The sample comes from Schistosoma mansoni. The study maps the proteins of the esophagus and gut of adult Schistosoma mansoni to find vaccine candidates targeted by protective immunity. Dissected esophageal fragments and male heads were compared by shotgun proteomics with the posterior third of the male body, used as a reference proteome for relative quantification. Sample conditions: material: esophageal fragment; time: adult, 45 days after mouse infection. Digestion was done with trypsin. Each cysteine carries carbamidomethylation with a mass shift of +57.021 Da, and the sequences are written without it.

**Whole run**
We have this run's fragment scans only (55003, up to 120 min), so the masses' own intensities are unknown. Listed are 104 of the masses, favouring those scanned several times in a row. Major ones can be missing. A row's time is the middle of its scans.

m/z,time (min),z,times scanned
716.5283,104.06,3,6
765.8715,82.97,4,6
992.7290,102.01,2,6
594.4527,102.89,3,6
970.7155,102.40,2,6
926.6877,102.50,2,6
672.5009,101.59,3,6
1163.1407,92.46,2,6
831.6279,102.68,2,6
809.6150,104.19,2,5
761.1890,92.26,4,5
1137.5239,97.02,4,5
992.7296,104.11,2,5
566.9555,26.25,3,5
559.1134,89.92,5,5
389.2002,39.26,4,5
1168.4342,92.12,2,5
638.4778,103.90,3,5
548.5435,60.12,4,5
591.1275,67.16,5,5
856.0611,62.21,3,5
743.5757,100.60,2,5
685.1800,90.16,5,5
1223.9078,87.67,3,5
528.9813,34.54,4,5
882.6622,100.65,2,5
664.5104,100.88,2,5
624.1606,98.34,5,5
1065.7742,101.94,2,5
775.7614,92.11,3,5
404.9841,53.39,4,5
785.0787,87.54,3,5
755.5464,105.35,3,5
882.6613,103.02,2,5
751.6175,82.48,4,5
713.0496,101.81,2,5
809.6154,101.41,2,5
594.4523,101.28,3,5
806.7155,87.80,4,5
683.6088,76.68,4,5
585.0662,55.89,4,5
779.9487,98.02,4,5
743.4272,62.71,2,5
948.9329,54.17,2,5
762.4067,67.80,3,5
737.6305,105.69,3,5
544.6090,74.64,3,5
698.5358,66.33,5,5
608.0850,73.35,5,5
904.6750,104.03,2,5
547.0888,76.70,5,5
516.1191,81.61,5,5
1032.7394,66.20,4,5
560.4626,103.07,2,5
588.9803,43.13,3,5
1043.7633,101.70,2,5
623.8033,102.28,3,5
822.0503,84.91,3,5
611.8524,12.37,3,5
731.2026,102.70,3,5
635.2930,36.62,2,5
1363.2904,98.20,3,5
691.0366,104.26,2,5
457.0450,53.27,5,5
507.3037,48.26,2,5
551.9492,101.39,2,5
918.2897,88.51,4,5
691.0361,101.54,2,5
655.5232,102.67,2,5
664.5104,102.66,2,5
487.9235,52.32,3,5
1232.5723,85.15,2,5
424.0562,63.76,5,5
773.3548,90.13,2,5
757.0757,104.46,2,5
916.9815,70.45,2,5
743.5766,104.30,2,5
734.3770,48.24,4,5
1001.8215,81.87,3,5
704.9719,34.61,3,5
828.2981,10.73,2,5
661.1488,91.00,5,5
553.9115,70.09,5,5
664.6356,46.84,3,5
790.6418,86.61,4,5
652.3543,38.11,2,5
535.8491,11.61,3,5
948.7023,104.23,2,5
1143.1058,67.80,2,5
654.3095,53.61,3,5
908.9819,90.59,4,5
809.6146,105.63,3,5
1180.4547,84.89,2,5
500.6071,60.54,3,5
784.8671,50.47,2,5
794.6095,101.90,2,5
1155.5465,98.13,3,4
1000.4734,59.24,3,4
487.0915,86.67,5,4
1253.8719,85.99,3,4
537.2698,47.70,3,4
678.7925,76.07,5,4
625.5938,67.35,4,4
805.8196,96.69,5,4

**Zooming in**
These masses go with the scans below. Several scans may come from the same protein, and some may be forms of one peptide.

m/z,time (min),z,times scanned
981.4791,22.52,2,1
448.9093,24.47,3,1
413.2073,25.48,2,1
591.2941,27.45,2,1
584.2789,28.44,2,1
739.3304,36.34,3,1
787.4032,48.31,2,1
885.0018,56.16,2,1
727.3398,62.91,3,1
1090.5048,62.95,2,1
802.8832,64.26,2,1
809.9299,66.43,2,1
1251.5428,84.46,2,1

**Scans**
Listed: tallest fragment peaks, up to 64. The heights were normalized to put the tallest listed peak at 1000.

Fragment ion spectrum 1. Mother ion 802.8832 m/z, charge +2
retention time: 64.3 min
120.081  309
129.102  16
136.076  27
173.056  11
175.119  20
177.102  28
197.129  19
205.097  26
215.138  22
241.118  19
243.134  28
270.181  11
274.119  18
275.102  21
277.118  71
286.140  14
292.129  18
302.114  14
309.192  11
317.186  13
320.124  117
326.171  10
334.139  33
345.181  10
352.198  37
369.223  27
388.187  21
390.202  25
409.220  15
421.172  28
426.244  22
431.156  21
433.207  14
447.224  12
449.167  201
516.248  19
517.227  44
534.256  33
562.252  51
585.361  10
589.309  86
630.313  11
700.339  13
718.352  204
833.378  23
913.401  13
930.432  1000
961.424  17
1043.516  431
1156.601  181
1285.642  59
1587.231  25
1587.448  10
Peak assignments:
* 175.119 = y1
* 369.223 = y3
* 426.244 = y4
* 589.309 = y5
* 718.352 = y6
* 833.378 = y7
* 930.432 = y8
* 1043.516 = y9
* 1156.601 = y10
* 1285.642 = y11
* 173.056 = b2
* 320.124 = b3
* 449.167 = b4
* 562.252 = b5
* 352.198 = y3-NH3
* 409.220 = y4-NH3
* 700.339 = y6-H2O
* 913.401 = y8-NH3
* 302.114 = b3-H2O
* 431.156 = b4-H2O
* 292.129 = a3
* 421.172 = a4
* 534.256 = a5
* 177.102 = int GF-CO
* 205.097 = int GF
* 215.138 = int EI-CO
* 243.134 = int EI
* 277.118 = int FE
* 326.171 = int LPD
* 334.139 = int GFE
* 390.202 = int FEI
* 447.224 = int GFEI
* 120.081 = F immonium
* 136.076 = Y immonium
ID: DGFEILPDEYGPPR
Match probability: 99%
Close rivals: none
Source protein: Titin (A0A5K4F423)

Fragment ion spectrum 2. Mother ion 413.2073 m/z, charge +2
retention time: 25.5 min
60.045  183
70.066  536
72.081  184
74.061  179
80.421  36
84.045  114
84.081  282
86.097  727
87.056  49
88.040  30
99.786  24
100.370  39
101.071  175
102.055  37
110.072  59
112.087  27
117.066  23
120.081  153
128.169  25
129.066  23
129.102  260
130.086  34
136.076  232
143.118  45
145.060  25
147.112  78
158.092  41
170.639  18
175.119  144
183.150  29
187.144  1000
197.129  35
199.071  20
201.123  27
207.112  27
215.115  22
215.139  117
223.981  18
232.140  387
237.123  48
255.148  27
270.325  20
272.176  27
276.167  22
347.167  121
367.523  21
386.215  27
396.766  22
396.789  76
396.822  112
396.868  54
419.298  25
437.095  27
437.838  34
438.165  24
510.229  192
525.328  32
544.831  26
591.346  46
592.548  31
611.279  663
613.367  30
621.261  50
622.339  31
Peak assignments:
* 175.119 = y1
* 232.140 = y2
* 347.167 = y3
* 510.229 = y4
* 611.279 = y5
* 215.139 = b2
* 158.092 = y1-NH3
* 215.115 = y2-NH3
* 197.129 = b2-H2O
* 74.061 = a1
* 187.144 = a2
* 86.097 = L/I immonium
* 88.040 = D immonium
* 112.087 = R-NH3 immonium
* 136.076 = Y immonium
ID: TLTYDGR
Match probability: 99%
Close rivals: none
Source protein: Titin (A0A5K4F423)

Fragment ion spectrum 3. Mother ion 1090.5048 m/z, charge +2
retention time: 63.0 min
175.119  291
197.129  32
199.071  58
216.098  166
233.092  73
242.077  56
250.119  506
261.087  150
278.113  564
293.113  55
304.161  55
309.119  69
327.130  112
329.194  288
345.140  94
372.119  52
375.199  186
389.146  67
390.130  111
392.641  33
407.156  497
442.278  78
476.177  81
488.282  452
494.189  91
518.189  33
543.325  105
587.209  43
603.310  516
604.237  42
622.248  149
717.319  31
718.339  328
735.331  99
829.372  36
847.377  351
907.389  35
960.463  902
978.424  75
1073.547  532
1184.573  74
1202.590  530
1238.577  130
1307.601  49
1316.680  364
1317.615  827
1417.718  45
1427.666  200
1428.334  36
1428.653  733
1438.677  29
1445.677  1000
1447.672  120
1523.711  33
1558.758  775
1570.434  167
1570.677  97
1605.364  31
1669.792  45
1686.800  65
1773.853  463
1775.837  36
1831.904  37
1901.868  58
Peak assignments:
* 175.119 = y1
* 304.161 = y2
* 375.199 = y3
* 488.282 = y4
* 603.310 = y5
* 718.339 = y6
* 847.377 = y7
* 960.463 = y8
* 1073.547 = y9
* 1202.590 = y10
* 1317.615 = y11
* 1445.677 = y12
* 1558.758 = y13
* 1773.853 = y15
* 278.113 = b2
* 407.156 = b3
* 494.189 = b4
* 622.248 = b5
* 735.331 = b6
* 978.424 = b8
* 829.372 = y7-H2O
* 1184.573 = y10-H2O
* 1427.666 = y12-H2O
* 1428.653 = y12-NH3
* 1669.792 = y14-NH3
* 261.087 = b2-NH3
* 389.146 = b3-H2O
* 390.130 = b3-NH3
* 476.177 = b4-H2O
* 604.237 = b5-H2O
* 717.319 = b6-H2O
* 250.119 = a2
* 216.098 = int SQ
* 293.113 = int YE
* 327.130 = int ESQ-H2O
* 345.140 = int ESQ
ID: NYESQIQDEILEDDIAER
Match probability: 99%
Close rivals: none
Source protein: Titin (A0A5K4F423)
Likely co-fragmented peptide: DVHPGQSGEALFSIATDQTPSSSSNTITLPGR, 3+, precursor 1090.87. Ions: y3 329.194, y4 442.278, y5 543.325, b9 907.389, b12 1238.577, y13 1316.680

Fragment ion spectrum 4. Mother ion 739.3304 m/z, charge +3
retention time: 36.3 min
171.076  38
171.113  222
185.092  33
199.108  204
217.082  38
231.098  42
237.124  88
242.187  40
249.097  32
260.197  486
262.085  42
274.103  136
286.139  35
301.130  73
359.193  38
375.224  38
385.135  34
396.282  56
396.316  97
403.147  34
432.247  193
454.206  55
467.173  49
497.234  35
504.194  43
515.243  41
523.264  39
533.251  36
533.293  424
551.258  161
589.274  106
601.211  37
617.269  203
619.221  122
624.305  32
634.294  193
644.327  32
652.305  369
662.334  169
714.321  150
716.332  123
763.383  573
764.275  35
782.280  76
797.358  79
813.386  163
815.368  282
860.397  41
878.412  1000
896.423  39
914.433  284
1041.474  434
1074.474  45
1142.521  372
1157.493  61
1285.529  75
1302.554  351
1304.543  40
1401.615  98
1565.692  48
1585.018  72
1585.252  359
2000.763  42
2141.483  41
Peak assignments:
* 260.197 = y2
* 375.224 = y3
* 432.247 = y4
* 533.293 = y5
* 662.334 = y6
* 763.383 = y7
* 878.412 = y8
* 1041.474 = y9
* 1142.521 = y10
* 1302.554 = y11
* 1401.615 = y12
* 199.108 = b2
* 286.139 = b3
* 515.243 = b5
* 652.305 = b6
* 815.368 = b7
* 914.433 = b8
* 1074.474 = b9
* 242.187 = y2-H2O
* 644.327 = y6-H2O
* 860.397 = y8-H2O
* 1285.529 = y11-NH3
* 497.234 = b5-H2O
* 634.294 = b6-H2O
* 797.358 = b7-H2O
* 896.423 = b8-H2O
* 1157.493 = b10-H2O
* 171.113 = a2
* 624.305 = a6
* 185.092 = int PS
* 217.082 = int DT
* 231.098 = int TE
* 262.085 = int CT
* 274.103 = int TGD
* 301.130 = int HY
* 403.147 = int ETGD
* 454.206 = int STQH
* 551.258 = int PSTQH
* 714.321 = int PSTQHY
ID: TPSTQHYVCTYDTETGDIK
Match probability: 99%
Close rivals: none
Source protein: Titin (A0A5K4F423)

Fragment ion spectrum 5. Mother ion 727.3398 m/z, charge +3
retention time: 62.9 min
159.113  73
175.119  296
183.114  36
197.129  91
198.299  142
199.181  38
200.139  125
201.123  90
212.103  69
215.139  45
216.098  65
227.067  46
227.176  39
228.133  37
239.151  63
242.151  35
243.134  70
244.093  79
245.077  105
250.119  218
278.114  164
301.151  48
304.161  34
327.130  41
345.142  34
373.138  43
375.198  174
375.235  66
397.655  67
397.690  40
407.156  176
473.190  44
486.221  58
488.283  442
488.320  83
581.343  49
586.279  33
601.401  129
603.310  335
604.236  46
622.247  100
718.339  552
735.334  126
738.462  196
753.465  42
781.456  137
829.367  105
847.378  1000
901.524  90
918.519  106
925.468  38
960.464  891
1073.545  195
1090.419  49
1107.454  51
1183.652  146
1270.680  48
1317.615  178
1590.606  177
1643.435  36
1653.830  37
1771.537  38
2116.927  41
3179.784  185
Same neutral mass as scan 3, at another charge and at about the same time. The peaks in common include that scan's y3, y4, y5, y6, y7, y8, y9 and y11.
Peak assignments:
* 175.119 = y1
* 304.161 = y2
* 375.198 = y3
* 488.283 = y4
* 603.310 = y5
* 718.339 = y6
* 847.378 = y7
* 960.464 = y8
* 1073.545 = y9
* 1317.615 = y11
* 278.114 = b2
* 407.156 = b3
* 622.247 = b5
* 735.334 = b6
* 1107.454 = b9
* 586.279 = y5-NH3
* 829.367 = y7-H2O
* 604.236 = b5-H2O
* 250.119 = a2
* 199.181 = int IL-CO
* 215.139 = int EI-CO
* 216.098 = int SQ
* 227.067 = int DE-H2O
* 227.176 = int IL
* 242.151 = int QI
* 243.134 = int EI
* 244.093 = int QD
* 245.077 = int DE
* 327.130 = int ESQ-H2O
* 345.142 = int ESQ
* 373.138 = int QDE
* 473.190 = int LEDD
* 486.221 = int IQDE
ID: NYESQIQDEILEDDIAER
Match probability: 99%
Close rivals: none
Source protein: Titin (A0A5K4F423)
Likely co-fragmented peptide: VRPLDTVHQLM[Oxidation]DLTSPNAYHLIVTR, 4+, precursor 727.14. Ions: y3 375.235, y4 488.320, b5 581.343, y5 601.401, y6 738.462, b7 781.456, y7 901.524, b8 918.519, y10 1183.652

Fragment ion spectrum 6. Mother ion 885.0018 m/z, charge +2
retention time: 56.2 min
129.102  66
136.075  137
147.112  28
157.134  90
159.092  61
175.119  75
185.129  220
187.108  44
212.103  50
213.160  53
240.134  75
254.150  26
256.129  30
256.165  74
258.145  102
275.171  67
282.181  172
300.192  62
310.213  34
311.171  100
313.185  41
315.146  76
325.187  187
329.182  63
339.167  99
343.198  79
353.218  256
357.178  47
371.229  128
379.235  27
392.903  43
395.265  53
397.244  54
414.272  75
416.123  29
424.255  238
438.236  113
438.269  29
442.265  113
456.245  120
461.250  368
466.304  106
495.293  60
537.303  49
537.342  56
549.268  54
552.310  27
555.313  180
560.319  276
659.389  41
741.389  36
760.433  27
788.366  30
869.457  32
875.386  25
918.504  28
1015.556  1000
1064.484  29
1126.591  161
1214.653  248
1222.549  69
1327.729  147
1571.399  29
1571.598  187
Peak assignments:
* 147.112 = y1
* 275.171 = y2
* 461.250 = y3
* 560.319 = y4
* 659.389 = y5
* 760.433 = y6
* 918.504 = y8
* 1015.556 = y9
* 1214.653 = y11
* 1327.729 = y12
* 185.129 = b2
* 256.165 = b3
* 343.198 = b4
* 442.265 = b5
* 129.102 = y1-H2O
* 258.145 = y2-NH3
* 1126.591 = y10-NH3
* 325.187 = b4-H2O
* 424.255 = b5-H2O
* 537.342 = b6-H2O
* 157.134 = a2
* 414.272 = a5
* 187.108 = int SV
* 213.160 = int VL
* 256.129 = int PSA
* 282.181 = int SVL-H2O
* 300.192 = int SVL
* 313.185 = int LAQ
* 315.146 = int WQ
* 329.182 = int AASV
* 357.178 = int PSAT
* 371.229 = int ASVL
* 456.245 = int PSATV
* 555.313 = int PSATVV
* 159.092 = W immonium
ID: LAASVLAQPSATVVWQK
Match probability: 99%
Close rivals: none
Source protein: Titin (A0A5K4F423)

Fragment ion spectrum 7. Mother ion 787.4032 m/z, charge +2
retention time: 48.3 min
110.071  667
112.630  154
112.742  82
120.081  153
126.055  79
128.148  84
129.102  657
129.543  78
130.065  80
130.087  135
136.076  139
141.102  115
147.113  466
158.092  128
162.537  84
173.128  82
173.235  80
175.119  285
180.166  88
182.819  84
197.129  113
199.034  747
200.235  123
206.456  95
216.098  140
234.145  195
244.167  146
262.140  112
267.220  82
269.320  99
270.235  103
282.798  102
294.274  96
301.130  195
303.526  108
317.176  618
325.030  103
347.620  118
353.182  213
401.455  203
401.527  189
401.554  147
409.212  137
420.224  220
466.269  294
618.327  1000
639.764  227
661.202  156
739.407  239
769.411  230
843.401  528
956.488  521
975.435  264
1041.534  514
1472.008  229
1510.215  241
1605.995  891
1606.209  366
Peak assignments:
* 147.113 = y1
* 234.145 = y2
* 420.224 = y3
* 618.327 = y5
* 843.401 = b7
* 956.488 = b8
* 129.102 = y1-H2O
* 130.087 = y1-NH3
* 110.071 = H immonium
* 136.076 = Y immonium
ID: VDTNLHYIPTWSK
Match probability: 90%
Close rivals: none
Source protein: Titin (A0A5K4F423)

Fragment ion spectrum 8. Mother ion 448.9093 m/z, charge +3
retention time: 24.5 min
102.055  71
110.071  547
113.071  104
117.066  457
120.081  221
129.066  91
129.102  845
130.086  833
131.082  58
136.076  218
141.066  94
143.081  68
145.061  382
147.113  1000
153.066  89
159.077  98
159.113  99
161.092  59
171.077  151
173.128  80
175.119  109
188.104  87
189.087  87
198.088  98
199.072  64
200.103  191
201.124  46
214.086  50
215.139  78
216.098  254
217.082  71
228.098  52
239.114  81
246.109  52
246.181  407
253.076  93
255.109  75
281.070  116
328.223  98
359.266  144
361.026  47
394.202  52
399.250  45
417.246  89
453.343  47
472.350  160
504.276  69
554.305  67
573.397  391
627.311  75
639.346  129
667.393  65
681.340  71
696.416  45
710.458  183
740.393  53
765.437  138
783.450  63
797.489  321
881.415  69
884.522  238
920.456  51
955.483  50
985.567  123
Peak assignments:
* 147.113 = y1
* 246.181 = y2
* 359.266 = y3
* 472.350 = y4
* 573.397 = y5
* 710.458 = y6
* 797.489 = y7
* 399.250 = y7++
* 884.522 = y8
* 985.567 = y9
* 145.061 = b2
* 246.109 = b3
* 129.102 = y1-H2O
* 130.086 = y1-NH3
* 228.098 = b3-H2O
* 117.066 = a2
* 131.082 = int GT-CO
* 141.066 = int GT-H2O
* 159.077 = int GT
* 161.092 = int TS-CO
* 171.077 = int TS-H2O
* 188.104 = int TN-CO
* 189.087 = int TS
* 198.088 = int TN-H2O
* 215.139 = int TL
* 216.098 = int TN
* 239.114 = int HT
* 328.223 = int TLL
* 110.071 = H immonium
ID: SGTNTSSHTLLVK
Match probability: 99%
Close rivals: none
Source protein: Titin (A0A5K4F423)

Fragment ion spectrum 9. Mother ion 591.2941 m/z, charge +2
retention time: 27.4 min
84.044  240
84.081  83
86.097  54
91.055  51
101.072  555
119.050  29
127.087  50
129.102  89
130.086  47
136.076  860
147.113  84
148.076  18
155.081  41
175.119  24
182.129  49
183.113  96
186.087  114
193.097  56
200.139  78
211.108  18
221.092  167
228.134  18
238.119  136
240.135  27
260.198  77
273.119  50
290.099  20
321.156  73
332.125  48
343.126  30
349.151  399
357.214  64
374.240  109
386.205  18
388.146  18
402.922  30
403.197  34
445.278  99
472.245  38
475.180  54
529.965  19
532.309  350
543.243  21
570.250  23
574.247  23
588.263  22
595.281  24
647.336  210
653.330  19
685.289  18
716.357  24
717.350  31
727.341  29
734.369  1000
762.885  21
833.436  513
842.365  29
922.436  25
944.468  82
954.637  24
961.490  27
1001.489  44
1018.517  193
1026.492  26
Peak assignments:
* 147.113 = y1
* 260.198 = y2
* 374.240 = y3
* 445.278 = y4
* 532.309 = y5
* 647.336 = y6
* 734.369 = y7
* 833.436 = y8
* 961.490 = y9
* 1018.517 = y10
* 221.092 = b2
* 349.151 = b3
* 129.102 = y1-H2O
* 130.086 = y1-NH3
* 357.214 = y3-NH3
* 716.357 = y7-H2O
* 944.468 = y9-NH3
* 472.245 = y9-H2O++
* 1001.489 = y10-NH3
* 332.125 = b3-NH3
* 193.097 = a2
* 321.156 = a3
* 186.087 = int GQ
* 200.139 = int QV-CO
* 228.134 = int QV
* 273.119 = int SAN
* 290.099 = int SDS
* 386.205 = int SANL
* 388.146 = int DSAN
* 84.044 = Q-NH3 immonium
* 84.081 = K-NH3 immonium
* 86.097 = L/I immonium
* 101.072 = Q immonium
* 136.076 = Y immonium
ID: YGQVSDSANLK
Match probability: 99%
Close rivals: none
Source protein: Titin (A0A5K4F423)

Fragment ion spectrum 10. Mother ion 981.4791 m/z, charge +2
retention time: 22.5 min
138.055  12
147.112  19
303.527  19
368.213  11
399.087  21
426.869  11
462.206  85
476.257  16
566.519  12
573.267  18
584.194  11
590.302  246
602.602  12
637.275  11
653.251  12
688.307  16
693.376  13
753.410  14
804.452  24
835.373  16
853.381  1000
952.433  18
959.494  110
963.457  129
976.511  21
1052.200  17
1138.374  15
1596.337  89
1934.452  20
Peak assignments: none made
ID: unidentified

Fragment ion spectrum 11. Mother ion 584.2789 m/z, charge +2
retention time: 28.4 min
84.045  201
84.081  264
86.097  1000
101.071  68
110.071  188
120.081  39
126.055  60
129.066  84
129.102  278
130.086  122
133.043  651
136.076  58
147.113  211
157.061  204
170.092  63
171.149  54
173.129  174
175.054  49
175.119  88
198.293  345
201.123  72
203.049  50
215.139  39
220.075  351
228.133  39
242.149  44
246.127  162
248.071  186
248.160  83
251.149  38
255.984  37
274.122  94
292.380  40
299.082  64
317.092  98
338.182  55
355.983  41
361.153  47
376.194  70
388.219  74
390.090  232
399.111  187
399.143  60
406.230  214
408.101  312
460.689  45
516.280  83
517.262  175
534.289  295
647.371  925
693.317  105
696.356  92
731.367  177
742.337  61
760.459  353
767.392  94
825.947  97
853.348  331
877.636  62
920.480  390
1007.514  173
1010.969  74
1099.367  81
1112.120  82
Peak assignments:
* 147.113 = y1
* 248.160 = y2
* 406.230 = y4
* 534.289 = y5
* 647.371 = y6
* 760.459 = y7
* 920.480 = y8
* 1007.514 = y9
* 248.071 = b2
* 408.101 = b3
* 129.102 = y1-H2O
* 130.086 = y1-NH3
* 388.219 = y4-H2O
* 516.280 = y5-H2O
* 517.262 = y5-NH3
* 390.090 = b3-H2O
* 133.043 = a1
* 220.075 = a2
* 242.149 = int LQ
* 246.127 = int CI-CO
* 274.122 = int CI
* 361.153 = int SCI
* 84.045 = Q-NH3 immonium
* 84.081 = K-NH3 immonium
* 86.097 = L/I immonium
* 101.071 = Q immonium
ID: CSCILQGTTK
Match probability: 99%
Close rivals: none
Source protein: Titin (A0A5K4F423)

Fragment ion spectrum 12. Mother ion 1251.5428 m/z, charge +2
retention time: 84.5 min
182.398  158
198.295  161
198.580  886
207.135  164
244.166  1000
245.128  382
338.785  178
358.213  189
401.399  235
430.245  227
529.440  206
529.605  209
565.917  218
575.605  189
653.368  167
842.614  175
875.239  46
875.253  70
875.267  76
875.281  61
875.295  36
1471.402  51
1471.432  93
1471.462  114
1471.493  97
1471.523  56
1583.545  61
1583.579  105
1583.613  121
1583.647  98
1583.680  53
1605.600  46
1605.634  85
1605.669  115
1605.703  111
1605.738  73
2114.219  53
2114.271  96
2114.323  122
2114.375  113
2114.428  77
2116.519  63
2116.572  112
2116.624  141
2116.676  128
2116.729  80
Peak assignments: none made
ID: unassigned

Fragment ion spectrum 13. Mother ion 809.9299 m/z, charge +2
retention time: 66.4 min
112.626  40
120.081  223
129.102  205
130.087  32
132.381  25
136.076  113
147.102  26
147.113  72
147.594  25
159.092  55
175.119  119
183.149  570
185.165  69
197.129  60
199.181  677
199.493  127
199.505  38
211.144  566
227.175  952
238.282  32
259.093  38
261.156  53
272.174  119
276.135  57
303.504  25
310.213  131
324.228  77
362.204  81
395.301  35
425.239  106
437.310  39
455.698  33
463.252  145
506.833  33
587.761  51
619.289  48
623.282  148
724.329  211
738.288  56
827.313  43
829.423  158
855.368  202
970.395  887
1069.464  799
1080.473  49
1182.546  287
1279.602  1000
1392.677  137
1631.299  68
Peak assignments:
* 147.113 = y1
* 261.156 = y3
* 362.204 = y4
* 463.252 = y5
* 623.282 = y6
* 724.329 = y7
* 855.368 = y8
* 970.395 = y9
* 1069.464 = y10
* 1182.546 = y11
* 1279.602 = y12
* 1392.677 = y13
* 227.175 = b2
* 437.310 = b4
* 129.102 = y1-H2O
* 130.087 = y1-NH3
* 199.181 = a2
* 183.149 = int LP-CO
* 211.144 = int LP
* 310.213 = int PLV
* 324.228 = int LLP
* 425.239 = int PLVD
ID: ILLPLVDMTCTTGGK
Match probability: 99%
Close rivals: none
Source protein: Titin (A0A5K4F423)

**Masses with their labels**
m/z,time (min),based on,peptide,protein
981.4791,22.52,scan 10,unknown,-
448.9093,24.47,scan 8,SGTNTSSHTLLVK,Titin (A0A5K4F423)
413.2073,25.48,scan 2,TLTYDGR,Titin (A0A5K4F423)
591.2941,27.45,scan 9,YGQVSDSANLK,Titin (A0A5K4F423)
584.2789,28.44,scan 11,CSCILQGTTK,Titin (A0A5K4F423)
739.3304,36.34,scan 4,TPSTQHYVCTYDTETGDIK,Titin (A0A5K4F423)
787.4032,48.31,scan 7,VDTNLHYIPTWSK,Titin (A0A5K4F423)
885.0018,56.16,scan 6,LAASVLAQPSATVVWQK,Titin (A0A5K4F423)
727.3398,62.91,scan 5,NYESQIQDEILEDDIAER,Titin (A0A5K4F423)
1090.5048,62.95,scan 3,NYESQIQDEILEDDIAER,Titin (A0A5K4F423)
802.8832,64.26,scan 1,DGFEILPDEYGPPR,Titin (A0A5K4F423)
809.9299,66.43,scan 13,ILLPLVDMTCTTGGK,Titin (A0A5K4F423)
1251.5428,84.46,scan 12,unknown,-

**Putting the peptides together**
- Scans 1, 2, 3, 4, 5, 6, 7, 8, 9, 11 and 13: 10 peptides of Titin (A0A5K4F423). These scans cover residues 7710-7727, 7866-7884, 7906-7916, 7941-7955, 8104-8116, 8189-8205, 8257-8266, 8308-8321, 8443-8455 and 8459-8465 of its 8564 residues.